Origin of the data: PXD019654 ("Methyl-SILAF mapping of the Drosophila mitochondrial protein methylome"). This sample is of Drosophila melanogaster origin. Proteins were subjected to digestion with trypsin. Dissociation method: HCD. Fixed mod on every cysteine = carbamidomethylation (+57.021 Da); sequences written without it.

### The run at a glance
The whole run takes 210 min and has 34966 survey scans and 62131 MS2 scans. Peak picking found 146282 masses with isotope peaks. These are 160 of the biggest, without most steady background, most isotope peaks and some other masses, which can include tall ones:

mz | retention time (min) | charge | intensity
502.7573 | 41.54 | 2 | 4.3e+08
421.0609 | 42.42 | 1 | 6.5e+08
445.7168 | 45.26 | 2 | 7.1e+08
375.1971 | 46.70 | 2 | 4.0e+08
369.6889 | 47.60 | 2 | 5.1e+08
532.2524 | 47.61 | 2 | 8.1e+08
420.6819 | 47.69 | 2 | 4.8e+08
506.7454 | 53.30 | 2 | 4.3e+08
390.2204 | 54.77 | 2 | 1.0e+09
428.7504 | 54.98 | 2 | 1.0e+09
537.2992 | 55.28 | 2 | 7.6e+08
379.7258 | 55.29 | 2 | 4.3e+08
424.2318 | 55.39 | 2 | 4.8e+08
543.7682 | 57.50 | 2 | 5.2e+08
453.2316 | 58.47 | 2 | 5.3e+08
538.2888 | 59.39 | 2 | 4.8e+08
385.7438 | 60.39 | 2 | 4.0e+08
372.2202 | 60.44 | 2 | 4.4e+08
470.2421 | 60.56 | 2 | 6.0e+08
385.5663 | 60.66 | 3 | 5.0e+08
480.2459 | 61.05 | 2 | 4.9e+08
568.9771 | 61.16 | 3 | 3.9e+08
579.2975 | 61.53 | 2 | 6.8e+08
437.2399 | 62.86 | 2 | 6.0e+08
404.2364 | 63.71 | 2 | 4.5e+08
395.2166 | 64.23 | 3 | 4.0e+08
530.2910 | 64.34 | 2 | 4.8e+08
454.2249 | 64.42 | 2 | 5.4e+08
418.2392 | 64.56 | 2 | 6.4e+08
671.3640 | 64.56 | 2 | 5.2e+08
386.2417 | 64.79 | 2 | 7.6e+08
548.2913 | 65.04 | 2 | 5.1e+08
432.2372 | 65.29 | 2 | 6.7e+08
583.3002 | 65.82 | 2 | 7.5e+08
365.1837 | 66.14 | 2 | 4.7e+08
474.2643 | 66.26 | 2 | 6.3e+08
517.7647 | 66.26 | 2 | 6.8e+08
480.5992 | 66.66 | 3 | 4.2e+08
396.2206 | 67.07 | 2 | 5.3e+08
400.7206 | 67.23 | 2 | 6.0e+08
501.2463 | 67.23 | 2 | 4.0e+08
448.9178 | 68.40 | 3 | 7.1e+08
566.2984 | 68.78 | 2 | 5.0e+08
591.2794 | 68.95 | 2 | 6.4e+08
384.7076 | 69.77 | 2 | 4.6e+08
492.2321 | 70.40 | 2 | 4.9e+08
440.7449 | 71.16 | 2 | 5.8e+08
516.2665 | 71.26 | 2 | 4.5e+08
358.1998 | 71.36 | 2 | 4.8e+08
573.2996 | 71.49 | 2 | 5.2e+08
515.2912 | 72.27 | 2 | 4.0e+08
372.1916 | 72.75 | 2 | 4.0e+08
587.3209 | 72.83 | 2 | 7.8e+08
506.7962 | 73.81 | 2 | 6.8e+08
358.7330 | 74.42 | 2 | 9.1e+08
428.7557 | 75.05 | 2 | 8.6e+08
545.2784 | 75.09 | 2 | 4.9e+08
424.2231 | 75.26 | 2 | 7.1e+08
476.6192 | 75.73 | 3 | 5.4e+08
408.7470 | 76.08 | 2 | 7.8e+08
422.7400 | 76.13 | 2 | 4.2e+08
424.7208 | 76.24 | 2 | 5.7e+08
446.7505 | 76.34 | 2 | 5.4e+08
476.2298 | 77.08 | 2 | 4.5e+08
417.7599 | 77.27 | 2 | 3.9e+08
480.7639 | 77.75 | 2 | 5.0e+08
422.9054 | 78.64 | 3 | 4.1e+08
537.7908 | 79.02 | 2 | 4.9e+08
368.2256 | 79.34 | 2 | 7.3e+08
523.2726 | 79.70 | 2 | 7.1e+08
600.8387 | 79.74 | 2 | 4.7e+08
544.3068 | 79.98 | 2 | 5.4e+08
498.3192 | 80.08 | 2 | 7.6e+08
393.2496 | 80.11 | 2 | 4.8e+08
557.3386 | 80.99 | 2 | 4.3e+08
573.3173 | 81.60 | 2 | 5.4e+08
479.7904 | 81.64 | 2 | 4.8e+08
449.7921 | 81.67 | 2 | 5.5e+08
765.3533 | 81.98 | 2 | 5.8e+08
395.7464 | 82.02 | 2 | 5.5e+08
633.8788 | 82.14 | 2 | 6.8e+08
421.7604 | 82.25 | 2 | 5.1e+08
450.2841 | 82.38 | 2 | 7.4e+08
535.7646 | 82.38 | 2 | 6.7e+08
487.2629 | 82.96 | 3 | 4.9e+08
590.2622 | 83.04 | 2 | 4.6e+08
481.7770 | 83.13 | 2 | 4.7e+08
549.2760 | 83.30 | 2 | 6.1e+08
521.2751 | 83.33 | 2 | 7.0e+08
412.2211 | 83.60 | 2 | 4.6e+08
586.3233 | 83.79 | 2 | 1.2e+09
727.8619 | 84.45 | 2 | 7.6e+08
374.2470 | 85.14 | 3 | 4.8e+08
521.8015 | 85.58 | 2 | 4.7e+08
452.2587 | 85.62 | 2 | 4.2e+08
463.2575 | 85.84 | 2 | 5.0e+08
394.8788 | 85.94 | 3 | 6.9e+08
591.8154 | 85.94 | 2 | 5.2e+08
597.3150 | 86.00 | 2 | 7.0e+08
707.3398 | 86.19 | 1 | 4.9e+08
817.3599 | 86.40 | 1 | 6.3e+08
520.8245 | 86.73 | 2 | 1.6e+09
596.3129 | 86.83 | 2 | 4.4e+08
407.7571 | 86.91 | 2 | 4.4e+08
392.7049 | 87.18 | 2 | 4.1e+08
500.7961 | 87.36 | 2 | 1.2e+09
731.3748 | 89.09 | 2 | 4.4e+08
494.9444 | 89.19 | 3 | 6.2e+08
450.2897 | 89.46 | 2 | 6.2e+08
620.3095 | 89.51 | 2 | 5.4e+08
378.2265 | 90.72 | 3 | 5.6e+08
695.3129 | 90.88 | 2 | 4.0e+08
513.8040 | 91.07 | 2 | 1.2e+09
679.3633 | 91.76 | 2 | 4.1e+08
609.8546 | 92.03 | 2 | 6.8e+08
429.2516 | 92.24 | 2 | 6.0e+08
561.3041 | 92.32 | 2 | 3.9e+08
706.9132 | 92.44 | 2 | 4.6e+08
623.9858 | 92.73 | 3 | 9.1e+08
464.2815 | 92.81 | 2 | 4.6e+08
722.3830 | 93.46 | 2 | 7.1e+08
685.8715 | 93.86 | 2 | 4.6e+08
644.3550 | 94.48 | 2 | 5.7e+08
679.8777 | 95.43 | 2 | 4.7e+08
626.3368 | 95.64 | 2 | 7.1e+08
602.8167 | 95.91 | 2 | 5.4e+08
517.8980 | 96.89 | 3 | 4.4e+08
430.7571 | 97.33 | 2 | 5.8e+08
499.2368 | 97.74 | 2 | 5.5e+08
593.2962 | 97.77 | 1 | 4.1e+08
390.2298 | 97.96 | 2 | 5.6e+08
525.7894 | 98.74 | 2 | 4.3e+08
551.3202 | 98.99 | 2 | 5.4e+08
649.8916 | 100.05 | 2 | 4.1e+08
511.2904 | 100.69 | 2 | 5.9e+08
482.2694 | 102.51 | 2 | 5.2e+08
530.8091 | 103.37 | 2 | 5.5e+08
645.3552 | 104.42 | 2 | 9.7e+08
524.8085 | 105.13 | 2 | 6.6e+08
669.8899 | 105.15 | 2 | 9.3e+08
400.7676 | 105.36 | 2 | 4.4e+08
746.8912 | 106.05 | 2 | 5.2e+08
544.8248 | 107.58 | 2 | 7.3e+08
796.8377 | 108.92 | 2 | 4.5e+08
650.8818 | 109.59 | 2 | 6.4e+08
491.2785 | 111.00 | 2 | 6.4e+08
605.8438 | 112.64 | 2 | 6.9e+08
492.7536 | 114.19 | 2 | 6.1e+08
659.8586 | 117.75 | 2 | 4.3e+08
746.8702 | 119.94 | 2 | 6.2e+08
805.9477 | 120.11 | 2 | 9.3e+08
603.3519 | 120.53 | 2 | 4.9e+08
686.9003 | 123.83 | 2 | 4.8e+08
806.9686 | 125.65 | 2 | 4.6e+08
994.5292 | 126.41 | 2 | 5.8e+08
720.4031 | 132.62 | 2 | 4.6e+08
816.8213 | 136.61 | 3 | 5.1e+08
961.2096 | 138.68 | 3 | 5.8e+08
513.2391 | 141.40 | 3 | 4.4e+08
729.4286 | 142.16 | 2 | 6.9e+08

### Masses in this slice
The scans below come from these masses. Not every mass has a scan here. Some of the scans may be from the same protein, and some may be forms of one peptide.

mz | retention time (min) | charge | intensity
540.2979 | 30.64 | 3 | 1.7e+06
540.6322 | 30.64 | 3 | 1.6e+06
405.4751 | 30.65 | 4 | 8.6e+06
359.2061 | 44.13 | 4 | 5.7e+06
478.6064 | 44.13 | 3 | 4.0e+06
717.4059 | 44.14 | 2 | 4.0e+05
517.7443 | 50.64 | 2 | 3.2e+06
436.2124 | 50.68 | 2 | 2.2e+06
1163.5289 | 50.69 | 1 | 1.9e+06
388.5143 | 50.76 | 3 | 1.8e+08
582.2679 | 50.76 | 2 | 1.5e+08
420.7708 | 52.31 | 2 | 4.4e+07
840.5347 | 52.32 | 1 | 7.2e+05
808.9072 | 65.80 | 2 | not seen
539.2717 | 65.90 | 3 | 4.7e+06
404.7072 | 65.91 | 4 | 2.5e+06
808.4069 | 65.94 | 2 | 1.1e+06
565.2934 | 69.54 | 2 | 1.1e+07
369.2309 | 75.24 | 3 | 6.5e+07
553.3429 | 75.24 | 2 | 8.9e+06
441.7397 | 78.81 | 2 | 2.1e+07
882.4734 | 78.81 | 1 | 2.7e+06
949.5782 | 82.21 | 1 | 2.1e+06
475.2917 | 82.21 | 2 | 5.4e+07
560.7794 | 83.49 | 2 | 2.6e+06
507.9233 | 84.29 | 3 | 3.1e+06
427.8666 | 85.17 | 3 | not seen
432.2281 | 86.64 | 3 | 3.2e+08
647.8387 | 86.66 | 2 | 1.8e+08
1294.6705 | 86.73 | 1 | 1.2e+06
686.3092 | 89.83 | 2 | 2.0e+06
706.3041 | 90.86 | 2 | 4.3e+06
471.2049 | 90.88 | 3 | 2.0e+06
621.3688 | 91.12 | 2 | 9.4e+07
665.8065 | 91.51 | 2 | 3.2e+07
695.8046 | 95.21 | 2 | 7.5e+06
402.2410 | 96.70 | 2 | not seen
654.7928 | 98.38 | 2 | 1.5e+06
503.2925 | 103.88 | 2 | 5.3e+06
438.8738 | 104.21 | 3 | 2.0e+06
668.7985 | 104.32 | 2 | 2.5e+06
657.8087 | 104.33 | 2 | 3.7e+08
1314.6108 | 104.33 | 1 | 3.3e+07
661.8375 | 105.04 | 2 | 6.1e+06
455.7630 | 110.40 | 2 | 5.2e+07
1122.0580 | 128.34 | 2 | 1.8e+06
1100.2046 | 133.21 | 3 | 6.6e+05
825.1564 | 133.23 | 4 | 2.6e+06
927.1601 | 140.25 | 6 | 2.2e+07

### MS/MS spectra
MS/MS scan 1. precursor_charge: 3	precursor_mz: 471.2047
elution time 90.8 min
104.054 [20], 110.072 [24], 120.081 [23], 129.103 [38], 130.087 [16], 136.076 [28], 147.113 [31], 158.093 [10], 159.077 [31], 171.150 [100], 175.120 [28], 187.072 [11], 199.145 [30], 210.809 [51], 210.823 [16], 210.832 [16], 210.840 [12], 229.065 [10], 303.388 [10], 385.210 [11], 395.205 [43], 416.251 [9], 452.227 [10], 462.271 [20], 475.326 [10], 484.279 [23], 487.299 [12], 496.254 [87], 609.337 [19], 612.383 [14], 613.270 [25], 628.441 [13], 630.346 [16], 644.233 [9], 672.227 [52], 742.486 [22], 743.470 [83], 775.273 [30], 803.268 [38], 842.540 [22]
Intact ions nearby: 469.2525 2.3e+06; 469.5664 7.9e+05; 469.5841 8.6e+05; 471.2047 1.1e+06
Interpretation: DAGNYEMITGYR, carrying a sodium ion in place of a proton (+21.982 Da) at an undetermined site (confidence 90%)
Source protein: Glutamate dehydrogenase, mitochondrial (Gdh, P54385)
Peak labels: y_1 at 175.120; y_3 at 395.205; y_4 at 496.254; y_5 at 609.337; y_10^2 at 613.270; b_2 at 187.072; b_6 at 672.227; b_7 at 803.268; y_1-NH3 at 158.093; a_2 at 159.077; a_6 at 644.233; a_7 at 775.273; immonium M at 104.054; immonium Y at 136.076

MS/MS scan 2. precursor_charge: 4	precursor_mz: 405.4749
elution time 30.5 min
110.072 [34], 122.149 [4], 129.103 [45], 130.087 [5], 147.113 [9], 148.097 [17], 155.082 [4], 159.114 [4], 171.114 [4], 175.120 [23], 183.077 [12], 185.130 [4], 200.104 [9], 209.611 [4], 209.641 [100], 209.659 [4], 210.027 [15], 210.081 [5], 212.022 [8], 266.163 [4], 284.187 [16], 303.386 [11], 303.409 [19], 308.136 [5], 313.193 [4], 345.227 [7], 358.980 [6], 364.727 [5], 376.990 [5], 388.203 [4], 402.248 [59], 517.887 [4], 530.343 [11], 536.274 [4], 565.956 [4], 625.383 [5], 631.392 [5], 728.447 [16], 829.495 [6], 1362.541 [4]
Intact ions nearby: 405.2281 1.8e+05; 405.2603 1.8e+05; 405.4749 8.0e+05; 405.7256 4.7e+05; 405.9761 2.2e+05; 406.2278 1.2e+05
Interpretation: AQHSTHKTPTKGGIR (confidence 99%)
Source protein: Glutamate dehydrogenase, mitochondrial (Gdh, P54385)
Peak labels: y_1 at 175.120; y_3 at 345.227; y_4 at 402.248; y_5 at 530.343; y_6 at 631.392; y_7 at 728.447; y_7^2 at 364.727; y_8 at 829.495; b_2 at 200.104; b_2-NH3 at 183.077; b_10-H2O^2 at 536.274; immonium H at 110.072

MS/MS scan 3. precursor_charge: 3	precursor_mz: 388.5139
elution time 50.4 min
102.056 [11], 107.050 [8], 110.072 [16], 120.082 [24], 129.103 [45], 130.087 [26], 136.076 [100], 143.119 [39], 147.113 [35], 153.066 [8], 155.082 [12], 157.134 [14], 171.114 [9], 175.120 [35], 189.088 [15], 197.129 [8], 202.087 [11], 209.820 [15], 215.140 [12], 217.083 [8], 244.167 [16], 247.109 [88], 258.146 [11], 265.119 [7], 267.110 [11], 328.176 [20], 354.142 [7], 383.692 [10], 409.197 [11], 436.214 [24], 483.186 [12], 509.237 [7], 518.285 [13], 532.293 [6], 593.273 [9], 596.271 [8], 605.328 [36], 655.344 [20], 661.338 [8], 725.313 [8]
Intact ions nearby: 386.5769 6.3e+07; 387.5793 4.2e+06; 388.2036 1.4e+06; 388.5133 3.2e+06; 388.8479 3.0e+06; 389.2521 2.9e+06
Interpretation: EYSEHELEK (confidence 99%)
Source protein: Glutamate dehydrogenase, mitochondrial (Gdh, P54385)
Peak labels: y_1 at 147.113; y_4 at 518.285; y_5 at 655.344; y_5^2 at 328.176; y_7^2 at 436.214; y_1-H2O at 129.103; y_1-NH3 at 130.087; y_2-H2O at 258.146; y_6-H2O^2 at 383.692; y_8-NH3^2 at 509.237; a_1 at 102.056; a_2 at 265.119; internal SEH at 354.142; internal SEHE at 483.186; immonium H at 110.072; immonium Y at 136.076

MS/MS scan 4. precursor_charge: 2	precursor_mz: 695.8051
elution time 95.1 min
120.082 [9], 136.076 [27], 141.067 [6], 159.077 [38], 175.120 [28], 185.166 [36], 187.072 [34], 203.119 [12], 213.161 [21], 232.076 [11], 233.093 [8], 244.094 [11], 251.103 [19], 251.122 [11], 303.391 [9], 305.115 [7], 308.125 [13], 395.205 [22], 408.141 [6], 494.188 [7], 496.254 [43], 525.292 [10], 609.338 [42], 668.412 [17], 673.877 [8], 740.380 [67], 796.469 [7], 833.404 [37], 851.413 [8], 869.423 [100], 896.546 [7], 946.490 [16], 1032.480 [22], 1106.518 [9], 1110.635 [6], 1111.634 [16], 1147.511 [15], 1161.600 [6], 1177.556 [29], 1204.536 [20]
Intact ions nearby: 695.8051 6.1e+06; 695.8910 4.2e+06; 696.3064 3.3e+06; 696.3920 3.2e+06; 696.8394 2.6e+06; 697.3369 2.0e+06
Relative to scan 1, this peptide measures about 21.00 Da lighter. The peaks in common include that scan's b_2, y_1, y_3, y_4 and y_5.
Interpretation: DAGN[Deamidated]YEMITGYR (confidence 99%)
Source protein: Glutamate dehydrogenase, mitochondrial (Gdh, P54385)
Peak labels: y_1 at 175.120; y_3 at 395.205; y_4 at 496.254; y_5 at 609.338; y_6 at 740.380; y_7 at 869.423; y_8 at 1032.480; y_9 at 1147.511; y_10 at 1204.536; b_2 at 187.072; b_3 at 244.094; y_7-H2O at 851.413; a_2 at 159.077; internal N[Deamidated]YE at 408.141; immonium Y at 136.076

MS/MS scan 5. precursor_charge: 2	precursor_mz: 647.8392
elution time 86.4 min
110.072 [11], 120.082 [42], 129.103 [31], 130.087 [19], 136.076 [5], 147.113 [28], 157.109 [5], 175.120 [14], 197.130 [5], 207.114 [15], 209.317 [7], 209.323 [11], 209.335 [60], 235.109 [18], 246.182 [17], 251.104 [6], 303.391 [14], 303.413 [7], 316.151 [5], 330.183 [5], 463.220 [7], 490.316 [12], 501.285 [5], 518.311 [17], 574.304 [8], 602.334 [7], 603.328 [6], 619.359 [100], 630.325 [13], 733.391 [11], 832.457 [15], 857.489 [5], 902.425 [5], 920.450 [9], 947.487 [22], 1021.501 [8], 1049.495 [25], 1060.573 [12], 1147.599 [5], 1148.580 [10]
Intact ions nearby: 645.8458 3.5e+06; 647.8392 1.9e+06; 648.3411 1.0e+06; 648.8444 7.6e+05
Interpretation: FSLDVSRDEVK (confidence 99%)
Source protein: Glutamate dehydrogenase, mitochondrial (Gdh, P54385)
Peak labels: y_1 at 147.113; y_2 at 246.182; y_6 at 733.391; y_7 at 832.457; y_8 at 947.487; y_9 at 1060.573; y_10 at 1147.599; y_10^2 at 574.304; b_2 at 235.109; b_4 at 463.220; b_8 at 920.450; b_9 at 1049.495; y_1-H2O at 129.103; y_1-NH3 at 130.087; b_3-H2O at 330.183; a_2 at 207.114; a_9 at 1021.501; internal SLD at 316.151; immonium F at 120.082

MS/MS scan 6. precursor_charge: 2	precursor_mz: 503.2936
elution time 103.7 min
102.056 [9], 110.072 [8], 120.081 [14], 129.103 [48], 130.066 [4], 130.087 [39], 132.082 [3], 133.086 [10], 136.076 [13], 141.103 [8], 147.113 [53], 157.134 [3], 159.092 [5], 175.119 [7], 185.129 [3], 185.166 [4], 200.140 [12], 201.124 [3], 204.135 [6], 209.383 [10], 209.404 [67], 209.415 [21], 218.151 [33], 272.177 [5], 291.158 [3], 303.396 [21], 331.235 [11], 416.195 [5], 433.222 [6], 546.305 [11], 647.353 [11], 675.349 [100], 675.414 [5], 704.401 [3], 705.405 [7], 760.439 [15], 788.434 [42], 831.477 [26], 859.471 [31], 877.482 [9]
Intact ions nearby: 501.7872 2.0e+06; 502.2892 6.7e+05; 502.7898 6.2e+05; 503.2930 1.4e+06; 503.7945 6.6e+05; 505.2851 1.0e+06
Interpretation: [Formyl]-RFTLELAK (confidence 55%) / RFEELLAK (confidence 25%) / another sequence or form (confidence 20%)
The evidence is split between these peptides.
Source protein: Glutamate dehydrogenase, mitochondrial (Gdh, P54385), if the peptide is right
Peak labels (first sequence): y_1 at 147.113; y_2 at 218.151; y_3 at 331.235; b_3 at 433.222; b_4 at 546.305; b_5 at 675.349; b_6 at 788.434; b_7 at 859.471; y_1-H2O at 129.103; y_1-NH3 at 130.087; y_2-H2O at 200.140; y_2-NH3 at 201.124; b_3-NH3 at 416.195; a_5 at 647.353; a_6 at 760.439; a_7 at 831.477; internal LA-CO at 157.134; internal LA at 185.129; immonium E at 102.056; immonium F at 120.081

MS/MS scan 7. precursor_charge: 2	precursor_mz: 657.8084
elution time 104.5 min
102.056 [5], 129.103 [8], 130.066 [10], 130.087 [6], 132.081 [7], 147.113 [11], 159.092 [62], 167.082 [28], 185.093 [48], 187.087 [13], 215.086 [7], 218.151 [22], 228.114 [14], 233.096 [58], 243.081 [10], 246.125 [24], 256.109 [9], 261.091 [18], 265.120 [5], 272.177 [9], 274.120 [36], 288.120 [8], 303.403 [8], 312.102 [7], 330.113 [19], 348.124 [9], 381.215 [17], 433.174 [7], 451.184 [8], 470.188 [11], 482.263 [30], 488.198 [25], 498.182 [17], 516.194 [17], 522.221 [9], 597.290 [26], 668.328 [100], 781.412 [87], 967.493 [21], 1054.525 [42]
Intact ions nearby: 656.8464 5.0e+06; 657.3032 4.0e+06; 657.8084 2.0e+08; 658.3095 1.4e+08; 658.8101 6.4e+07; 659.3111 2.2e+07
Interpretation: EMSWIADTYAK (confidence 99%)
Source protein: Glutamate dehydrogenase, mitochondrial (Gdh, P54385)
Peak labels: y_1 at 147.113; y_2 at 218.151; y_3 at 381.215; y_4 at 482.263; y_5 at 597.290; y_6 at 668.328; y_7 at 781.412; y_8 at 967.493; y_9 at 1054.525; b_2 at 261.091; b_3 at 348.124; y_1-H2O at 129.103; y_1-NH3 at 130.087; b_2-H2O at 243.081; b_3-H2O at 330.113; b_4-H2O at 516.194; a_1 at 102.056; a_2 at 233.096; internal SW-CO at 246.125; internal SW-H2O at 256.109; internal TY at 265.120; internal SW at 274.120; internal ADT at 288.120; internal ADTY at 451.184; immonium W at 159.092

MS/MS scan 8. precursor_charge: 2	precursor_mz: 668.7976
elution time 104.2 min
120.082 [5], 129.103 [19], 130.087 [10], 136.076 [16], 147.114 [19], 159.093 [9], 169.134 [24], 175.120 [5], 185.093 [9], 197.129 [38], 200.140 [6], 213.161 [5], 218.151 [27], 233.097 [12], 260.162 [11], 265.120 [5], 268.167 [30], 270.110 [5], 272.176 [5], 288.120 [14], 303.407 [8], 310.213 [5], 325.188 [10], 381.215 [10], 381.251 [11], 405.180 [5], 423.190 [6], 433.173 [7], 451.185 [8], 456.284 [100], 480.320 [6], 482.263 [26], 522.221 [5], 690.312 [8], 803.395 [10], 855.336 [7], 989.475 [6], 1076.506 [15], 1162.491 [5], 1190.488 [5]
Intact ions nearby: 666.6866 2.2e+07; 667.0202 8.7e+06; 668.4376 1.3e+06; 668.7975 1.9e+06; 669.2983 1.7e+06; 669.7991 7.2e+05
Against scan 7, this peptide measures about 21.98 Da heavier. The peaks in common include that scan's y_1, y_2, y_3 and y_4. Moved by the same mass: that scan's y_6 to 690.312, y_7 to 803.395, y_8 to 989.475, y_9 to 1076.506.
Interpretation: EMSWIADTYAK with a sodium ion in place of a proton (+21.982 Da) (unlocalised) (confidence 90%)
Source protein: Glutamate dehydrogenase, mitochondrial (Gdh, P54385)
Peak labels: y_1 at 147.114; y_2 at 218.151; y_3 at 381.215; y_4 at 482.263; y_6 at 690.312; y_7 at 803.395; y_8 at 989.475; y_9 at 1076.506; b_7 at 855.336; b_10 at 1190.488; y_1-H2O at 129.103; y_1-NH3 at 130.087; y_2-H2O at 200.140; a_2 at 233.097; a_10 at 1162.491; internal IAD[Cation:Na]T at 423.190; immonium Y at 136.076; immonium W at 159.093

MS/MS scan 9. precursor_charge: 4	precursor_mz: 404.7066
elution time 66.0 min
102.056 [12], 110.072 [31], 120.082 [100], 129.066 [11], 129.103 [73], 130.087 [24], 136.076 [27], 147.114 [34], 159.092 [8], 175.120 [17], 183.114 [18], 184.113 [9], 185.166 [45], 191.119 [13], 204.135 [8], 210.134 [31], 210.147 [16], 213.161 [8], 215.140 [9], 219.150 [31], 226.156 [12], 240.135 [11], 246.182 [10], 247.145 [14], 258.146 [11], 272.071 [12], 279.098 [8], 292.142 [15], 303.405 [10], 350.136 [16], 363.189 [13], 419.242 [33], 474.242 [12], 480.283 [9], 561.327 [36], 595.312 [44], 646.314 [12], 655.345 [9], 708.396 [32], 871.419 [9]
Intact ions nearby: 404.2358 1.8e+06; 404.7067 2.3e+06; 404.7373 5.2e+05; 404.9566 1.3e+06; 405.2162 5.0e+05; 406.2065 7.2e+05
Interpretation: INPKEYSEHELEK (confidence 90%)
Source protein: Glutamate dehydrogenase, mitochondrial (Gdh, P54385)
Peak labels: y_1 at 147.114; y_5 at 655.345; y_7 at 871.419; y_10^2 at 646.314; y_1-H2O at 129.103; y_1-NH3 at 130.087; y_2-H2O at 258.146; immonium E at 102.056; immonium H at 110.072; immonium Y at 136.076

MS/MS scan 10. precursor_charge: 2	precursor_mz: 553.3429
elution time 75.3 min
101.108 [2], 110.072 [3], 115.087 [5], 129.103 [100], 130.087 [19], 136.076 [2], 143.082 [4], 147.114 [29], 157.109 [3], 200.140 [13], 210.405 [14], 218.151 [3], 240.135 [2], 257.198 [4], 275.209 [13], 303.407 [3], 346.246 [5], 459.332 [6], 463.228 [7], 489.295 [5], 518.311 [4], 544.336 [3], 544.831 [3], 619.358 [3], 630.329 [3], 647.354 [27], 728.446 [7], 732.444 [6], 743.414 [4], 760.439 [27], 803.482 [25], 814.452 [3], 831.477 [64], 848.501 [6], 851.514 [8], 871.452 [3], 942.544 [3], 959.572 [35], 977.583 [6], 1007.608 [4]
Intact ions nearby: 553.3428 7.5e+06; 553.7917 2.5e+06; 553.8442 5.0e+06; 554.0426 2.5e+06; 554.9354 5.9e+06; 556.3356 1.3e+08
Interpretation: RFTLELAKK (confidence 99%)
Source protein: Glutamate dehydrogenase, mitochondrial (Gdh, P54385)
Peak labels: y_1 at 147.114; y_2 at 275.209; y_3 at 346.246; y_4 at 459.332; b_4 at 518.311; b_5 at 647.354; b_6 at 760.439; b_7 at 831.477; b_8 at 959.572; y_1-H2O at 129.103; y_1-NH3 at 130.087; y_2-H2O at 257.198; b_5-NH3 at 630.329; b_6-NH3 at 743.414; b_7-NH3 at 814.452; b_8-NH3 at 942.544; a_5 at 619.358; a_6 at 732.444; a_7 at 803.482; precursor-H2O^2 at 544.336; precursor-NH3^2 at 544.831; internal AK at 200.140; immonium K at 101.108

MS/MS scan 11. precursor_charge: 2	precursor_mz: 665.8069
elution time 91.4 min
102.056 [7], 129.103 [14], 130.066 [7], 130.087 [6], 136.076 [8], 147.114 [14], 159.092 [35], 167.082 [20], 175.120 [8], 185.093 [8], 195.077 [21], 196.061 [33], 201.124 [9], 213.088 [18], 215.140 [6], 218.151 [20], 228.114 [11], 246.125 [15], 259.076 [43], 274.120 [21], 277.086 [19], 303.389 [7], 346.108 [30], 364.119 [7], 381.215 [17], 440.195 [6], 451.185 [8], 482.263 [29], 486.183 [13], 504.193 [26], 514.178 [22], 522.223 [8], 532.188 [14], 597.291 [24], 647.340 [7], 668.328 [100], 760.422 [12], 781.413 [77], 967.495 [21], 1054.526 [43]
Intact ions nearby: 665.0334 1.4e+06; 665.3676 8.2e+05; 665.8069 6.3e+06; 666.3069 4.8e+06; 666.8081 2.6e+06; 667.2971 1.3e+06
Relative to scan 7, this peptide measures about 16.00 Da heavier. Recurring here: scan 7's y_2, y_3, y_4, y_5, y_6, y_7, y_8 and y_9. Moved by the same mass: that scan's b_2 to 277.086, b_3 to 364.119.
Interpretation: EM[Oxidation]SWIADTYAK (confidence 99%)
Source protein: Glutamate dehydrogenase, mitochondrial (Gdh, P54385)
Peak labels: y_1 at 147.114; y_2 at 218.151; y_3 at 381.215; y_4 at 482.263; y_5 at 597.291; y_6 at 668.328; y_7 at 781.413; y_8 at 967.495; y_9 at 1054.526; b_2 at 277.086; b_3 at 364.119; y_1-H2O at 129.103; y_1-NH3 at 130.087; y_2-NH3 at 201.124; b_2-CH4SO at 213.088; b_2-H2O at 259.076; b_3-H2O at 346.108; b_4-H2O at 532.188; a_1 at 102.056; internal SW-CO at 246.125; internal SW at 274.120; internal ADTY at 451.185; immonium Y at 136.076; immonium W at 159.092

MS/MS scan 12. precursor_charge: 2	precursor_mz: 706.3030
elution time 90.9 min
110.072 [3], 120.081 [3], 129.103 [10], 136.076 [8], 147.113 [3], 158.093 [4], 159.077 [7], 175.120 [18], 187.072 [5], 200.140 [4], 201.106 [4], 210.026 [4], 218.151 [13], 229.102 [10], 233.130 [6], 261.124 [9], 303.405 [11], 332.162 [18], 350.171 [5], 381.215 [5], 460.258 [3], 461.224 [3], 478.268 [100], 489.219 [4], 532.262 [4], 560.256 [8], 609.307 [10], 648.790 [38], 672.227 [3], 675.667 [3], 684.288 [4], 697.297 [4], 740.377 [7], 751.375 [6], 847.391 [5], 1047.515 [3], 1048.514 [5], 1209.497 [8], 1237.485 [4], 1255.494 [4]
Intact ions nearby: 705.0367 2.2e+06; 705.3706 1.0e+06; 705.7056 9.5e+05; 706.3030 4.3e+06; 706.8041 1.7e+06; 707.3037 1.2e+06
Interpretation: none found

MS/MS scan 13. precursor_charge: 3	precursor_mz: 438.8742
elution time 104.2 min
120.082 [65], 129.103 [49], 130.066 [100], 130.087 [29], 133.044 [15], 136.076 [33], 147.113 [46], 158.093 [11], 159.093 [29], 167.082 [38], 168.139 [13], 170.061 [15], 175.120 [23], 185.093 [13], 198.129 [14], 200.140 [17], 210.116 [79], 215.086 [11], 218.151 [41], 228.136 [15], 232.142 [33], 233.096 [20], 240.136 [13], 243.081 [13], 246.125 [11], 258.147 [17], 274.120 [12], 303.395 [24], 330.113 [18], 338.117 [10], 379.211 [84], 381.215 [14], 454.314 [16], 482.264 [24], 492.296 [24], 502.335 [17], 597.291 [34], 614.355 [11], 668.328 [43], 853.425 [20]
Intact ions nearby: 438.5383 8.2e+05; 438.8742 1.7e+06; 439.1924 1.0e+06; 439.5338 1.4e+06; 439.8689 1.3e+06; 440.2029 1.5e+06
Same neutral mass as scan 7, in a different charge state and at about the same time. Shared peaks include scan 7's y_1, y_2, y_3, y_4, y_5 and y_6.
Interpretation: EMSWIADTYAK (confidence 99%)
Source protein: Glutamate dehydrogenase, mitochondrial (Gdh, P54385)
Peak labels: y_1 at 147.113; y_2 at 218.151; y_3 at 381.215; y_4 at 482.264; y_5 at 597.291; y_6 at 668.328; y_1-H2O at 129.103; y_1-NH3 at 130.087; y_2-H2O at 200.140; b_2-H2O at 243.081; b_3-H2O at 330.113; a_2 at 233.096; immonium Y at 136.076; immonium W at 159.093

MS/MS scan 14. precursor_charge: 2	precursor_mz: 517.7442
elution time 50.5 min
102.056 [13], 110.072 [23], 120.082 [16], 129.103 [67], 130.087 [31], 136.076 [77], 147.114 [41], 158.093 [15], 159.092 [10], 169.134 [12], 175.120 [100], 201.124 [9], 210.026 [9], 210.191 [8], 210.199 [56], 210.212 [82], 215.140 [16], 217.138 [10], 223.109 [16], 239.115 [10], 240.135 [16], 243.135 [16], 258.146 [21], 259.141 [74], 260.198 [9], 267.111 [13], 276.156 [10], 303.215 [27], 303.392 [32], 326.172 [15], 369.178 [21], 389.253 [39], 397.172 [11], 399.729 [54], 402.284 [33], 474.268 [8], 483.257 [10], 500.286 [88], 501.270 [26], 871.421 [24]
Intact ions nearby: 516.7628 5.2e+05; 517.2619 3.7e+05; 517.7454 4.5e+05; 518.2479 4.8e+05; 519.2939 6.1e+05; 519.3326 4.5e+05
Interpretation: YSEHELEK (confidence 70%) / another sequence or form (confidence 30%)
Source protein: Glutamate dehydrogenase, mitochondrial (Gdh, P54385), if the peptide is right
Peak labels: y_1 at 147.114; y_2 at 276.156; y_7 at 871.421; y_1-H2O at 129.103; y_1-NH3 at 130.087; y_2-H2O at 258.146; a_2 at 223.109; immonium E at 102.056; immonium H at 110.072; immonium Y at 136.076

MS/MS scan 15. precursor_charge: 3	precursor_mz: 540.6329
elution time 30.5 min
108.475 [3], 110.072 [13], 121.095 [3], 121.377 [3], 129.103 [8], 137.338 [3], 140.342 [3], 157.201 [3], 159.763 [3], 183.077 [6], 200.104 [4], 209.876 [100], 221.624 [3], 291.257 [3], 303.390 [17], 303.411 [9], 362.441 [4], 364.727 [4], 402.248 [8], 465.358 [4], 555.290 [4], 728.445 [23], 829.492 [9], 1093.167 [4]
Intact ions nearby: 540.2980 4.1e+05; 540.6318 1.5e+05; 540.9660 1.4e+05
Interpretation: AQHSTHKTPTKGGIR picked at isotope +1 (confidence 90%)
Source protein: Glutamate dehydrogenase, mitochondrial (Gdh, P54385)
Peak labels: y_4 at 402.248; y_7 at 728.445; y_7^2 at 364.727; y_8 at 829.492; b_2 at 200.104; b_2-NH3 at 183.077; immonium H at 110.072

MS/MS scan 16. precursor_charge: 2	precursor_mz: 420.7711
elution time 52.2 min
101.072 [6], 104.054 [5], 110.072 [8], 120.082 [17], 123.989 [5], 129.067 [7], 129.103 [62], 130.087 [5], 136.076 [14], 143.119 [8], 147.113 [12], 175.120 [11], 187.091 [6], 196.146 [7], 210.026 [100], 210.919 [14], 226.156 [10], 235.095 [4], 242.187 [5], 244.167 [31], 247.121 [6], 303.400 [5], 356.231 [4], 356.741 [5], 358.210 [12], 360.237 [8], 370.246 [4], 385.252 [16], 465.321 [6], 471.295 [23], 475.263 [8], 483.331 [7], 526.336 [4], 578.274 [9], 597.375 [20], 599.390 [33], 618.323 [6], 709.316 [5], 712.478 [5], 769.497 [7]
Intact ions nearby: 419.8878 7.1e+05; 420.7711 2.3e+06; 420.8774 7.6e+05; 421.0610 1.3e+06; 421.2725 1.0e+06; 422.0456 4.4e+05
Interpretation: AGLKINPK (confidence 99%)
Source protein: Glutamate dehydrogenase, mitochondrial (Gdh, P54385)
Peak labels: y_1 at 147.113; y_2 at 244.167; y_3 at 358.210; y_4 at 471.295; y_5 at 599.390; y_6 at 712.478; y_6^2 at 356.741; y_7 at 769.497; y_7^2 at 385.252; b_2 at 129.067; b_4 at 370.246; b_5 at 483.331; b_6 at 597.375; y_1-H2O at 129.103; y_1-NH3 at 130.087; y_2-H2O at 226.156; b_5-H2O at 465.321; a_2 at 101.072; internal KIN at 356.231

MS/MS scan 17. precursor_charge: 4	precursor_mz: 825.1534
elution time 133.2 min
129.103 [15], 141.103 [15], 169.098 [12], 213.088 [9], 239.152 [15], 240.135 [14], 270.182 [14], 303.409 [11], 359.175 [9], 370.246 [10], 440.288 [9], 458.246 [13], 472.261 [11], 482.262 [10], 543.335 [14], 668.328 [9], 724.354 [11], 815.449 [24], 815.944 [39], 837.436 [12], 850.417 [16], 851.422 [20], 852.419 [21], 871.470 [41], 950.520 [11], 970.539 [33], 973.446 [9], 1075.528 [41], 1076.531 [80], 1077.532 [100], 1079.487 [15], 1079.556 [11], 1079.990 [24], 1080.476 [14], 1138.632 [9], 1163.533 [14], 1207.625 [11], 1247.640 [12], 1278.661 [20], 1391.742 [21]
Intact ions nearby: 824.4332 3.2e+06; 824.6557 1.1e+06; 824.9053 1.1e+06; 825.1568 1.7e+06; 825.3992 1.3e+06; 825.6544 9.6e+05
Interpretation: KGFIGPGVDVPAPDMGTGEREMSWIADTYAK picked at isotope +2 (confidence 60%) / another sequence or form (confidence 40%)
Source protein: Glutamate dehydrogenase, mitochondrial (Gdh, P54385), if the peptide is right
Peak labels: y_4 at 482.262; y_6 at 668.328; y_17^2 at 973.446; y_19^2 at 1079.487; y_21^2 at 1163.533; b_9 at 871.470; b_10 at 970.539; b_12 at 1138.632; y_1-H2O at 129.103; b_2-NH3 at 169.098; y_19^2 M+1 at 1079.990

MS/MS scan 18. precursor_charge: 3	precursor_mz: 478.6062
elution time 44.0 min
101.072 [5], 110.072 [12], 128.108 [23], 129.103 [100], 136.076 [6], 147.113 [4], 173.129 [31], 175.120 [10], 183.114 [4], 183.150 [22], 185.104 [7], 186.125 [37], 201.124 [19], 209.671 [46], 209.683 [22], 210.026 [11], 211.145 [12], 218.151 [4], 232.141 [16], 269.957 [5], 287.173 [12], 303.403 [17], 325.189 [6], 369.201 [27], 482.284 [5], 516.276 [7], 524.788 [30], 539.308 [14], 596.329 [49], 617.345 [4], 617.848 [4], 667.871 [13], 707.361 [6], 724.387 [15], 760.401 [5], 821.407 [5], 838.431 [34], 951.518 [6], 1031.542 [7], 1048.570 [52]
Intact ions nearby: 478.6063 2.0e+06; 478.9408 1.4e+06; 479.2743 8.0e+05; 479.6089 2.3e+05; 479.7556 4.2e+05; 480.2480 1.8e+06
Interpretation: VTGKPINQGGIHGR (confidence 99%)
Source protein: Glutamate dehydrogenase, mitochondrial (Gdh, P54385)
Peak labels: y_1 at 175.120; y_2 at 232.141; y_3 at 369.201; y_3^2 at 185.104; y_4 at 482.284; y_5 at 539.308; y_6 at 596.329; y_7 at 724.387; y_8 at 838.431; y_9 at 951.518; y_10 at 1048.570; y_10^2 at 524.788; y_12^2 at 617.345; y_13^2 at 667.871; b_2 at 201.124; y_7-NH3 at 707.361; y_8-NH3 at 821.407; y_10-NH3 at 1031.542; y_10-NH3^2 at 516.276; b_2-H2O at 183.114; a_2 at 173.129; internal PI-CO at 183.150; internal GK at 186.125; internal PI at 211.145; internal TGK at 287.173; internal PIN at 325.189; immonium Q at 101.072; immonium H at 110.072; y_12^2 M+1 at 617.848

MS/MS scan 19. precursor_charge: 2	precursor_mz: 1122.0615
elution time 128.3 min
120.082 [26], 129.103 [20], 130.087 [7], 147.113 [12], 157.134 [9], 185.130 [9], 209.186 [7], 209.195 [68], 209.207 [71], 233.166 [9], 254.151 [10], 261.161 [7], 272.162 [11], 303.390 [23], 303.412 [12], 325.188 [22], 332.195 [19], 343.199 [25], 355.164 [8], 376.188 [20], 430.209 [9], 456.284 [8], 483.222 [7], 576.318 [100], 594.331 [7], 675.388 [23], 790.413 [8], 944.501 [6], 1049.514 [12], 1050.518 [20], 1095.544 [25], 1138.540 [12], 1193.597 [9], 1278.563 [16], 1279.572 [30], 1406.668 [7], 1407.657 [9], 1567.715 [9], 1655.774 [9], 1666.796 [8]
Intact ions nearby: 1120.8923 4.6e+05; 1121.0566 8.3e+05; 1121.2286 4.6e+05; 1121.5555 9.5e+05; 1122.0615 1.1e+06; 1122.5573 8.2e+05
Interpretation: ALSALMTFKCACVDVPFGGAK (confidence 99%)
Source protein: Glutamate dehydrogenase, mitochondrial (Gdh, P54385)
Peak labels: y_1 at 147.113; y_4 at 332.195; y_6 at 576.318; y_7 at 675.388; y_8 at 790.413; y_10 at 1049.514; b_2 at 185.130; b_3 at 272.162; b_4 at 343.199; b_5 at 456.284; y_1-H2O at 129.103; y_1-NH3 at 130.087; b_3-H2O at 254.151; b_4-H2O at 325.188; a_2 at 157.134; internal PFGGA at 430.209; immonium F at 120.082

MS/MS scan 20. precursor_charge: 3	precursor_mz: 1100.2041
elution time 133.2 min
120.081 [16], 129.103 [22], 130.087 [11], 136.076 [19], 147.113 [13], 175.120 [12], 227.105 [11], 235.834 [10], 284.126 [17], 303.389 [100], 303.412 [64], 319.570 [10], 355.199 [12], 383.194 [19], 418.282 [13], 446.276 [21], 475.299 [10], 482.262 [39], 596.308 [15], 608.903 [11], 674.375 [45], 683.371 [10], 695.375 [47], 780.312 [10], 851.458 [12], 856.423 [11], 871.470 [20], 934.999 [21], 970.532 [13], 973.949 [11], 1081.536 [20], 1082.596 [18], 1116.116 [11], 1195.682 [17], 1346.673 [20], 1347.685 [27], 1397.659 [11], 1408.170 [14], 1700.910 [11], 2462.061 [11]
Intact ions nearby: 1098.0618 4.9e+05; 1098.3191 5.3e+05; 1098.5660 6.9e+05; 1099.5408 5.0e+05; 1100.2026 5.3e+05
Interpretation: KGFIGPGVDVPAPDMGTGEREMSWIADTYAK picked at isotope +3 (confidence 60%) / another sequence or form (confidence 40%)
Source protein: Glutamate dehydrogenase, mitochondrial (Gdh, P54385), if the peptide is right
Peak labels: y_1 at 147.113; y_4 at 482.262; b_4 at 446.276; b_9 at 871.470; b_10 at 970.532; y_1-H2O at 129.103; y_1-NH3 at 130.087; a_4 at 418.282; immonium F at 120.081; immonium Y at 136.076

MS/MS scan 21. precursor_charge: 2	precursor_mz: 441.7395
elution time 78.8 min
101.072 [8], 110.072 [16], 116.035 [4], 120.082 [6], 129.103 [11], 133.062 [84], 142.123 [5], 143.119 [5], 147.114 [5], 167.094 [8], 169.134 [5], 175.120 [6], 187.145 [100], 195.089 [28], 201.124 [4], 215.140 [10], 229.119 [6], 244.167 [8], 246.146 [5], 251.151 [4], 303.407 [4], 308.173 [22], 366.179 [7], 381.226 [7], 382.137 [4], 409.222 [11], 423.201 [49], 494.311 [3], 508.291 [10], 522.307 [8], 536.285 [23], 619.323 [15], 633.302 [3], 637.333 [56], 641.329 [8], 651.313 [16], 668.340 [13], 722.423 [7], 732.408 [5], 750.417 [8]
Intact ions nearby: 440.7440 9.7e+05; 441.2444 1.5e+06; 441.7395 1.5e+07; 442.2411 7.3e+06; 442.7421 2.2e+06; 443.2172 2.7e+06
Interpretation: TIGHLDIN (confidence 99%)
Source protein: Glutamate dehydrogenase, mitochondrial (Gdh, P54385)
Peak labels: y_1 at 133.062; y_2 at 246.146; y_6 at 668.340; b_2 at 215.140; b_4 at 409.222; b_5 at 522.307; b_6 at 637.333; b_7 at 750.417; y_1-NH3 at 116.035; y_2-NH3 at 229.119; y_6-NH3 at 651.313; b_6-H2O at 619.323; b_7-H2O at 732.408; a_2 at 187.145; a_3 at 244.167; a_4 at 381.226; a_5 at 494.311; a_7 at 722.423; internal GH-CO at 167.094; internal GH at 195.089; internal HL at 251.151; internal IGH at 308.173; internal HLD at 366.179; internal GHLD at 423.201; immonium H at 110.072

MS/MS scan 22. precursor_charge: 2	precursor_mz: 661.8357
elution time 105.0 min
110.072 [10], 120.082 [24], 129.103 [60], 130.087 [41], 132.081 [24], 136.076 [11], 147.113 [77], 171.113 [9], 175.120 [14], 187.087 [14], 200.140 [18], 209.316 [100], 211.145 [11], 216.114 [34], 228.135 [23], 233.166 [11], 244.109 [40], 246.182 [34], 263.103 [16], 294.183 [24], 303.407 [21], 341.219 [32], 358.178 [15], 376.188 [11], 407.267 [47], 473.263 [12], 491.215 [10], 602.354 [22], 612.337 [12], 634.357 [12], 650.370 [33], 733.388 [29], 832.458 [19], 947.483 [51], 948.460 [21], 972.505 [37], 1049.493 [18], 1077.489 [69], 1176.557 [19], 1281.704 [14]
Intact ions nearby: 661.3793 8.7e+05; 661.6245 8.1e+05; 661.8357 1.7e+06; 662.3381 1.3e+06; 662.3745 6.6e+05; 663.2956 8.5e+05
Compared with scan 5, the neutral mass is about 27.99 Da heavier. Shared peaks include scan 5's y_1, y_2, y_6, y_7 and y_8. Shifted by that mass: scan 5's b_2 to 263.103, b_4 to 491.215, b_9 to 1077.489.
Interpretation: [Formyl]-FSLDVSRDEVK (confidence 60%) / FS[Formyl]LDVSRDEVK (confidence 20%) / another sequence or form (confidence 20%)
Localization is not certain.
Source protein: Glutamate dehydrogenase, mitochondrial (Gdh, P54385)
Peak labels (first sequence): y_1 at 147.113; y_2 at 246.182; y_6 at 733.388; y_7 at 832.458; y_8 at 947.483; b_2 at 263.103; b_3 at 376.188; b_4 at 491.215; b_9 at 1077.489; b_10 at 1176.557; y_1-H2O at 129.103; y_1-NH3 at 130.087; b_3-H2O at 358.178; a_9 at 1049.493; immonium F at 120.082

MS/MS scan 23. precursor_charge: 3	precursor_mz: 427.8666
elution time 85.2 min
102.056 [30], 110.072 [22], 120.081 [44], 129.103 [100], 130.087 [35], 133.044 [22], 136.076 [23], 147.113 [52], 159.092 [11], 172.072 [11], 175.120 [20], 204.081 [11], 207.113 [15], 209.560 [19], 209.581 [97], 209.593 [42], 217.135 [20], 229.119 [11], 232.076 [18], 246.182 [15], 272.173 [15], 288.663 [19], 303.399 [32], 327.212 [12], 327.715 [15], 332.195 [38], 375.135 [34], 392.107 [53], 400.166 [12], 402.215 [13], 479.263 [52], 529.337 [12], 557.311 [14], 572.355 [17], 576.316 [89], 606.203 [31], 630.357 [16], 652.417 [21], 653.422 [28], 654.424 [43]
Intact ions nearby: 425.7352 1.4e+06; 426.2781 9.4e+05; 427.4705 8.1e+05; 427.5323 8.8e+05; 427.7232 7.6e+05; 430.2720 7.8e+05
Interpretation: CACVDVPFGGAK picked at isotope +1 (confidence 99%)
Source protein: Glutamate dehydrogenase, mitochondrial (Gdh, P54385)
Peak labels: y_1 at 147.113; y_4 at 332.195; y_5 at 479.263; y_6 at 576.316; y_6^2 at 288.663; b_2 at 232.076; b_3 at 392.107; b_5 at 606.203; y_1-H2O at 129.103; y_1-NH3 at 130.087; a_1 at 133.044; a_2 at 204.081; internal CVD at 375.135; immonium F at 120.081

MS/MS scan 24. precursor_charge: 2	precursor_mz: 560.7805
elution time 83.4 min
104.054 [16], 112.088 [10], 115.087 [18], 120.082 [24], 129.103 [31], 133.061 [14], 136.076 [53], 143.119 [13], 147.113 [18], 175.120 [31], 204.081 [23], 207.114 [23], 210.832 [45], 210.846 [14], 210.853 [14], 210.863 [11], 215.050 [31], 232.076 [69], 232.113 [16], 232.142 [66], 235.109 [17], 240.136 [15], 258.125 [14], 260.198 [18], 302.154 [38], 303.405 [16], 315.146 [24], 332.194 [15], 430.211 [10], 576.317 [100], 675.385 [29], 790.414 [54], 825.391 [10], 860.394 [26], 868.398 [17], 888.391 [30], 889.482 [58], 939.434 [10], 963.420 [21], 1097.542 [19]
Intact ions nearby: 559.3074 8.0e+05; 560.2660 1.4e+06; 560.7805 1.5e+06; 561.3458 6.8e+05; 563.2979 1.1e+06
Against scan 19, the neutral mass is about 1122.56 Da lighter. The peaks in common include scan 19's y_1, y_4, y_6, y_7 and y_8.
Interpretation: ACVDVPFGGAK (confidence 99%)
Source protein: Glutamate dehydrogenase, mitochondrial (Gdh, P54385)
Peak labels: y_1 at 147.113; y_4 at 332.194; y_5^2 at 240.136; y_6 at 576.317; y_7 at 675.385; y_8 at 790.414; y_9 at 889.482; b_2 at 232.076; y_1-H2O at 129.103; a_2 at 204.081; internal PFGGA at 430.211; immonium F at 120.082

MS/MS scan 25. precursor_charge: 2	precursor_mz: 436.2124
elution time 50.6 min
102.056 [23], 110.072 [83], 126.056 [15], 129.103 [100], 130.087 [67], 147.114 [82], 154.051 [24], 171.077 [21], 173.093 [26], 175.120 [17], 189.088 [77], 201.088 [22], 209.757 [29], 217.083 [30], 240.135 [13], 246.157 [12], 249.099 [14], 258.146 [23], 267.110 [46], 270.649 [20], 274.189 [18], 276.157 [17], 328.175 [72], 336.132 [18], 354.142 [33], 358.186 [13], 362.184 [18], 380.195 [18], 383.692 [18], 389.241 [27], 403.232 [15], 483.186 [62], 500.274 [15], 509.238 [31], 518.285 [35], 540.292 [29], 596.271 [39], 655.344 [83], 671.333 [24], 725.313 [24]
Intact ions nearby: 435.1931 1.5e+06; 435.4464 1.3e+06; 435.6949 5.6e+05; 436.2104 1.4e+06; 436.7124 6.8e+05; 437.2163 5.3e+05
Compared with scan 3, this peptide measures about 292.11 Da lighter. The peaks in common include scan 3's y_1, y_4, y_5 and y_5^2.
Interpretation: SEHELEK (confidence 99%)
Source protein: Glutamate dehydrogenase, mitochondrial (Gdh, P54385)
Peak labels: y_1 at 147.114; y_2 at 276.157; y_3 at 389.241; y_4 at 518.285; y_5 at 655.344; y_5^2 at 328.175; b_2 at 217.083; b_3 at 354.142; b_4 at 483.186; b_5 at 596.271; b_6 at 725.313; y_1-H2O at 129.103; y_1-NH3 at 130.087; y_2-H2O at 258.146; y_4-H2O at 500.274; y_6-H2O^2 at 383.692; b_3-H2O at 336.132; a_2 at 189.088; internal EH-H2O at 249.099; internal EH at 267.110; internal HEL-H2O at 362.184; internal HEL at 380.195; internal EHEL at 509.238; immonium E at 102.056; immonium H at 110.072

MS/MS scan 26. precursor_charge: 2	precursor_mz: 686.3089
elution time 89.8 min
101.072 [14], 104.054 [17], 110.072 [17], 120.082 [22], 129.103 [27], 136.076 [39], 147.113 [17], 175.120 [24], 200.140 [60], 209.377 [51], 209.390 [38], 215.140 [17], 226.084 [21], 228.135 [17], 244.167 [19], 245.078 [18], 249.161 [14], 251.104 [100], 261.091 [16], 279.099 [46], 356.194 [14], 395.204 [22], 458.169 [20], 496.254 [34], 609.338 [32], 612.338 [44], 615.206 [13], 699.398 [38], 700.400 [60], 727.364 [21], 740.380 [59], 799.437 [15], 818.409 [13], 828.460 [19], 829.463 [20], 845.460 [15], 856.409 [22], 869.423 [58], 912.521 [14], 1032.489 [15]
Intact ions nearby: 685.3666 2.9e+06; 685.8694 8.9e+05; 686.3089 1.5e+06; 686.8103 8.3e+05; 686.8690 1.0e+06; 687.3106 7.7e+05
Relative to scan 4, the neutral mass is about 18.99 Da lighter. The peaks in common include that scan's y_1, y_3, y_4, y_5, y_6, y_7 and y_8.
Interpretation: D[Dehydrated]AGNYEMITGYR (confidence 85%) / another sequence or form (confidence 15%)
Source protein: Glutamate dehydrogenase, mitochondrial (Gdh, P54385)
Peak labels: y_1 at 175.120; y_3 at 395.204; y_4 at 496.254; y_5 at 609.338; y_6 at 740.380; y_7 at 869.423; y_8 at 1032.489; b_3 at 226.084; b_6-NH3 at 615.206; immonium M at 104.054; immonium Y at 136.076

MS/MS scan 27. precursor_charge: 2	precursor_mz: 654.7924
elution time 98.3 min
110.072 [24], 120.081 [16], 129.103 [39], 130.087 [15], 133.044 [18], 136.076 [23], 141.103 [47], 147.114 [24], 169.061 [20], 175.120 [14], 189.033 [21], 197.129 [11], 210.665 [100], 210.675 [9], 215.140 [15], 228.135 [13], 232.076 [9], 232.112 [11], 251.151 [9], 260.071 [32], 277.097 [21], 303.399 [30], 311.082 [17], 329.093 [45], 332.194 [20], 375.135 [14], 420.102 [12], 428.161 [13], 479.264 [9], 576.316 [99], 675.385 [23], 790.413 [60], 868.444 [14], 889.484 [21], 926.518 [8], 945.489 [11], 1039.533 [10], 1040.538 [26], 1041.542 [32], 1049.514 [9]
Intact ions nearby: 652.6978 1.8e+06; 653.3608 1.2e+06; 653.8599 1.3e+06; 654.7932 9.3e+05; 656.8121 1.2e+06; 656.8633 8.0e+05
Against scan 24, this peptide measures about 188.02 Da heavier. Shared peaks include that scan's y_1, y_4, y_6, y_7, y_8 and y_9. Shifted by that mass: that scan's b_2 to 420.102 (b_3 here).
Interpretation: [Formyl]-CACVDVPFGGAK (confidence 90%)
Source protein: Glutamate dehydrogenase, mitochondrial (Gdh, P54385)
Peak labels: y_1 at 147.114; y_4 at 332.194; y_5 at 479.264; y_6 at 576.316; y_7 at 675.385; y_8 at 790.413; y_9 at 889.484; y_10 at 1049.514; b_1 at 189.033; b_2 at 260.071; b_3 at 420.102; y_1-H2O at 129.103; y_1-NH3 at 130.087; a_2 at 232.076; internal CVD at 375.135; immonium F at 120.081; immonium C(cam) at 133.044

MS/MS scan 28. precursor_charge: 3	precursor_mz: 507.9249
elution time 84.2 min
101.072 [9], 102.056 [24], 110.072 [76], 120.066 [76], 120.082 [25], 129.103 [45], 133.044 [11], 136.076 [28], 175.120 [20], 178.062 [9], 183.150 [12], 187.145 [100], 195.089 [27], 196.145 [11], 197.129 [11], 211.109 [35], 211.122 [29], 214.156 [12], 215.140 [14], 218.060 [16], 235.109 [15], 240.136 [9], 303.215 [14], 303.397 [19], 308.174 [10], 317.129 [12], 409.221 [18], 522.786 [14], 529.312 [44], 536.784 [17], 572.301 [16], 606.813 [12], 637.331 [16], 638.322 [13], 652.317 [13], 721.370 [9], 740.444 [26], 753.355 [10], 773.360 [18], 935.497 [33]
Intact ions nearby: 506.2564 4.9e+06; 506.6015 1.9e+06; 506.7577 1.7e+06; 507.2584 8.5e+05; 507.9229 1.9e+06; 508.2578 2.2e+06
Against scan 21, this peptide measures about 639.29 Da heavier. The peaks in common include scan 21's b_2, b_4 and b_6.
Interpretation: TIGHLDINAHACVT (confidence 99%)
Source protein: Glutamate dehydrogenase, mitochondrial (Gdh, P54385)
Peak labels: y_1 at 120.066; b_2 at 215.140; b_4 at 409.221; b_6 at 637.331; b_9 at 935.497; b_10^2 at 536.784; b_11^2 at 572.301; b_12^2 at 652.317; y_1-H2O at 102.056; b_2-H2O at 197.129; a_2 at 187.145; internal GH at 195.089; internal IGH at 308.174; immonium H at 110.072; immonium C(cam) at 133.044

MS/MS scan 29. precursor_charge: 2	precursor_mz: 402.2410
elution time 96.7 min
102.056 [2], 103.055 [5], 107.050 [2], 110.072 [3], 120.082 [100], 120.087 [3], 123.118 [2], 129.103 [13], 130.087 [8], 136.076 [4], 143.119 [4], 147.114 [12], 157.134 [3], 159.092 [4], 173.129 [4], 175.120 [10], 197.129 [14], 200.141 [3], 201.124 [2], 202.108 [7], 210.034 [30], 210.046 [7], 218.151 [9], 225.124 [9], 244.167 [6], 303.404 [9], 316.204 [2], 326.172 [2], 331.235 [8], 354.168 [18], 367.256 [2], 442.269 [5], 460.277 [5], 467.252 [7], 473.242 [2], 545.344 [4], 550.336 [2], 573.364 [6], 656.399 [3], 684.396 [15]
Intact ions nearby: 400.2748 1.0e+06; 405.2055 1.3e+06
Interpretation: FT[Dehydrated]LELAK (confidence 90%)
Source protein: Glutamate dehydrogenase, mitochondrial (Gdh, P54385)
Peak labels: y_1 at 147.114; y_2 at 218.151; y_3 at 331.235; y_4 at 460.277; y_5 at 573.364; y_6 at 656.399; b_4 at 473.242; y_1-H2O at 129.103; y_1-NH3 at 130.087; y_2-H2O at 200.141; y_2-NH3 at 201.124; y_4-H2O at 442.269; a_3 at 316.204; internal T[Dehydrated]L at 197.129; internal T[Dehydrated]LE at 326.172; immonium E at 102.056; immonium F at 120.082

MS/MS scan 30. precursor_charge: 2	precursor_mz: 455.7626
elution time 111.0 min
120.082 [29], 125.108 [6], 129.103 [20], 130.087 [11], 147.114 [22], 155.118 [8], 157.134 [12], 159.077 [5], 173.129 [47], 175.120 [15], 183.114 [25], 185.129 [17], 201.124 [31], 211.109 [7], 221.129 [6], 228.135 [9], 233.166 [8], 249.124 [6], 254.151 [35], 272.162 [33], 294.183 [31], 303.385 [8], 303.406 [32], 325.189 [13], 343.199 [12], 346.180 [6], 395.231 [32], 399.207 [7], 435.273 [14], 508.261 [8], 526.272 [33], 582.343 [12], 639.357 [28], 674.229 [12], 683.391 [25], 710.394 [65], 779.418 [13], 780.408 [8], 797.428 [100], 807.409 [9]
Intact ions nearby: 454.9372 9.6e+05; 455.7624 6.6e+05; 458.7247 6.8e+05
Interpretation: LSALMTFK (confidence 90%)
Source protein: Glutamate dehydrogenase, mitochondrial (Gdh, P54385)
Peak labels: y_1 at 147.114; y_2 at 294.183; y_3 at 395.231; y_4 at 526.272; y_5 at 639.357; y_6 at 710.394; y_7 at 797.428; b_2 at 201.124; b_3 at 272.162; y_1-H2O at 129.103; y_1-NH3 at 130.087; y_4-H2O at 508.261; y_7-H2O at 779.418; b_2-H2O at 183.114; b_3-H2O at 254.151; a_2 at 173.129; internal AL-CO at 157.134; internal SA at 159.077; internal AL at 185.129; internal TF-CO at 221.129; internal TF at 249.124; internal LMT at 346.180; immonium F at 120.082

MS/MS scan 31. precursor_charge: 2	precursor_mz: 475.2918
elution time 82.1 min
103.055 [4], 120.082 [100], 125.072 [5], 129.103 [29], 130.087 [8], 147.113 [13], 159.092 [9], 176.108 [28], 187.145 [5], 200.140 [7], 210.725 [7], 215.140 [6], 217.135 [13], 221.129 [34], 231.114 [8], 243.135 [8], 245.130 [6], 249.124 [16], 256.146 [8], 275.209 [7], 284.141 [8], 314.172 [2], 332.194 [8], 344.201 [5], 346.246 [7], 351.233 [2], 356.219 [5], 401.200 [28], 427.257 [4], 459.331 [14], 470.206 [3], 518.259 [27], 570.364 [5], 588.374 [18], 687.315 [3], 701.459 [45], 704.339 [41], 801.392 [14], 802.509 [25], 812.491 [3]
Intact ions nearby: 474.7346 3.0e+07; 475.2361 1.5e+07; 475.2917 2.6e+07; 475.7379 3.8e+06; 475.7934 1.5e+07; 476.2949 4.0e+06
Against scan 10, this peptide measures about 156.10 Da lighter. The peaks in common include scan 10's y_1, y_2, y_3 and y_4.
Interpretation: FTLELAKK (confidence 99%)
Source protein: Glutamate dehydrogenase, mitochondrial (Gdh, P54385)
Peak labels: y_1 at 147.113; y_2 at 275.209; y_3 at 346.246; y_4 at 459.331; y_5 at 588.374; y_6 at 701.459; y_6^2 at 351.233; y_7 at 802.509; b_2 at 249.124; y_1-H2O at 129.103; y_1-NH3 at 130.087; y_5-H2O at 570.364; b_2-H2O at 231.114; b_3-H2O at 344.201; a_2 at 221.129; internal TL-CO at 187.145; internal AK at 200.140; internal TL at 215.140; internal LE at 243.135; internal ELA at 314.172; internal LEL at 356.219; internal LELA at 427.257; immonium F at 120.082
Likely co-fragmented peptide: FPWGEGQK/2 at m/z 474.73, with b_2 at 245.130; y_3 at 332.194; y_5 at 518.259; y_6 at 704.339; y_7 at 801.392

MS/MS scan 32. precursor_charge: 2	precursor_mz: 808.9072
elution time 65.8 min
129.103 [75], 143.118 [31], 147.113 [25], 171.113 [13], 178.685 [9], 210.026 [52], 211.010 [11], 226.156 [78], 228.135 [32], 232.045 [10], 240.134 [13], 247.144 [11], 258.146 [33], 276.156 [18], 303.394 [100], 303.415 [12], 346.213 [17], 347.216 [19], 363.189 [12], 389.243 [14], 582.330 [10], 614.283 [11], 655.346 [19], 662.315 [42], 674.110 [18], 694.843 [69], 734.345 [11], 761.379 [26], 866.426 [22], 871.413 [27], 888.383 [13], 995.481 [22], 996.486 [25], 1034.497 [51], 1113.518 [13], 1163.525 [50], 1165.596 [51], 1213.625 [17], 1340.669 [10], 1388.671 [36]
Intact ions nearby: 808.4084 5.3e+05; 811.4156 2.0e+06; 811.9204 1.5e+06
Interpretation: INPKEYSEHELEK picked at isotope +1 (confidence 99%)
Source protein: Glutamate dehydrogenase, mitochondrial (Gdh, P54385)
Peak labels: y_1 at 147.113; y_2 at 276.156; y_3 at 389.243; y_5 at 655.346; y_7 at 871.413; y_8 at 1034.497; y_9 at 1163.525; y_11 at 1388.671; y_11^2 at 694.843; b_2 at 228.135; b_5 at 582.330; b_10^2 at 614.283; b_11 at 1340.669; y_1-H2O at 129.103; y_2-H2O at 258.146; b_11-NH3^2 at 662.315

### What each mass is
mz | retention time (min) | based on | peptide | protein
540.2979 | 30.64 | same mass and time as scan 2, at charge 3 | AQHSTHKTPTKGGIR | Gdh
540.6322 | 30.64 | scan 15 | AQHSTHKTPTKGGIR picked at isotope +1 | Gdh
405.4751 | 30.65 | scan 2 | AQHSTHKTPTKGGIR | Gdh
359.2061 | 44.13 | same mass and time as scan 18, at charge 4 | VTGKPINQGGIHGR | Gdh
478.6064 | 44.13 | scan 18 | VTGKPINQGGIHGR | Gdh
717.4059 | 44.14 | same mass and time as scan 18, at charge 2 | VTGKPINQGGIHGR | Gdh
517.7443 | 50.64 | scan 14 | YSEHELEK (uncertain) | Gdh, if the peptide is right
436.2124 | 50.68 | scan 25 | SEHELEK | Gdh
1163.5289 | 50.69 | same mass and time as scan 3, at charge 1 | EYSEHELEK | Gdh
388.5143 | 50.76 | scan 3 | EYSEHELEK | Gdh
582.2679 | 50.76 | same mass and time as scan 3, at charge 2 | EYSEHELEK | Gdh
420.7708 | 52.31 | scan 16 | AGLKINPK | Gdh
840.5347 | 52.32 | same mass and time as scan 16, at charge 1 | AGLKINPK | Gdh
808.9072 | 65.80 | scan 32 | INPKEYSEHELEK picked at isotope +1 | Gdh
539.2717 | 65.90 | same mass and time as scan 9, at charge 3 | INPKEYSEHELEK | Gdh
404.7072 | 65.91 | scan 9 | INPKEYSEHELEK | Gdh
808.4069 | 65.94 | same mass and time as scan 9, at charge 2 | INPKEYSEHELEK | Gdh
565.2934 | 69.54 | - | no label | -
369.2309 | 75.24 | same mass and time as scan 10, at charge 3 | RFTLELAKK | Gdh
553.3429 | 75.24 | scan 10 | RFTLELAKK | Gdh
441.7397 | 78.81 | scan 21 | TIGHLDIN | Gdh
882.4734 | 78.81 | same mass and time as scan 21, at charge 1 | TIGHLDIN | Gdh
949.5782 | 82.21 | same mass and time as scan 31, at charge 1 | FTLELAKK | Gdh
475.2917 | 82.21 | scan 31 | FTLELAKK | Gdh
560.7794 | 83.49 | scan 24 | ACVDVPFGGAK | Gdh
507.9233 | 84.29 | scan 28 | TIGHLDINAHACVT | Gdh
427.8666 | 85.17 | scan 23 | CACVDVPFGGAK picked at isotope +1 | Gdh
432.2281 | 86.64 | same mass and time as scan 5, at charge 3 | FSLDVSRDEVK | Gdh
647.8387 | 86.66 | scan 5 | FSLDVSRDEVK | Gdh
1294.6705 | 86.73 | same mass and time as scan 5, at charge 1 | FSLDVSRDEVK | Gdh
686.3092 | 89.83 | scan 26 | D[Dehydrated]AGNYEMITGYR | Gdh
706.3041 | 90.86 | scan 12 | no label | -
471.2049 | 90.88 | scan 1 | DAGNYEMITGYR + a sodium ion in place of a proton (+21.982 Da) (site open) | Gdh
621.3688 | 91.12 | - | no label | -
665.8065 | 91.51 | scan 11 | EM[Oxidation]SWIADTYAK | Gdh
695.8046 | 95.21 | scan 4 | DAGN[Deamidated]YEMITGYR | Gdh
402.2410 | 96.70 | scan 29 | FT[Dehydrated]LELAK | Gdh
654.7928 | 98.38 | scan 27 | [Formyl]-CACVDVPFGGAK | Gdh
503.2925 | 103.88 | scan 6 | [Formyl]-RFTLELAK (uncertain) | Gdh, if the peptide is right
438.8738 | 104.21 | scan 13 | EMSWIADTYAK | Gdh
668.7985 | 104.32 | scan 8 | EMSWIADTYAK with a sodium ion in place of a proton (+21.982 Da) (unlocalised) | Gdh
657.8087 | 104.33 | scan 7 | EMSWIADTYAK | Gdh
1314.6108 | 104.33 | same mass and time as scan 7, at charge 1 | EMSWIADTYAK | Gdh
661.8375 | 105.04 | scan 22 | [Formyl]-FSLDVSRDEVK (site uncertain) | Gdh
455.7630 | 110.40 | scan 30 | LSALMTFK | Gdh
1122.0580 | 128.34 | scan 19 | ALSALMTFKCACVDVPFGGAK | Gdh
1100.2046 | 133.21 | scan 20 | KGFIGPGVDVPAPDMGTGEREMSWIADTYAK picked at isotope +3 (uncertain) | Gdh, if the peptide is right
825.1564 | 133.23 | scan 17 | KGFIGPGVDVPAPDMGTGEREMSWIADTYAK picked at isotope +2 (uncertain) | Gdh, if the peptide is right
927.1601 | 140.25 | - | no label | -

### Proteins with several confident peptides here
- Scans 1, 2, 3, 4, 5, 7, 8, 9, 10, 11, 13, 15, 16, 18, 19, 21, 22, 23, 24, 25, 26, 27, 28, 29, 30, 31 and 32: 18 peptides of Glutamate dehydrogenase, mitochondrial (Gdh, P54385). These scans cover residues 116-191, 195-203 and 223-259 of its 562 residues. Scans 6, 14, 17 and 20 may belong here too.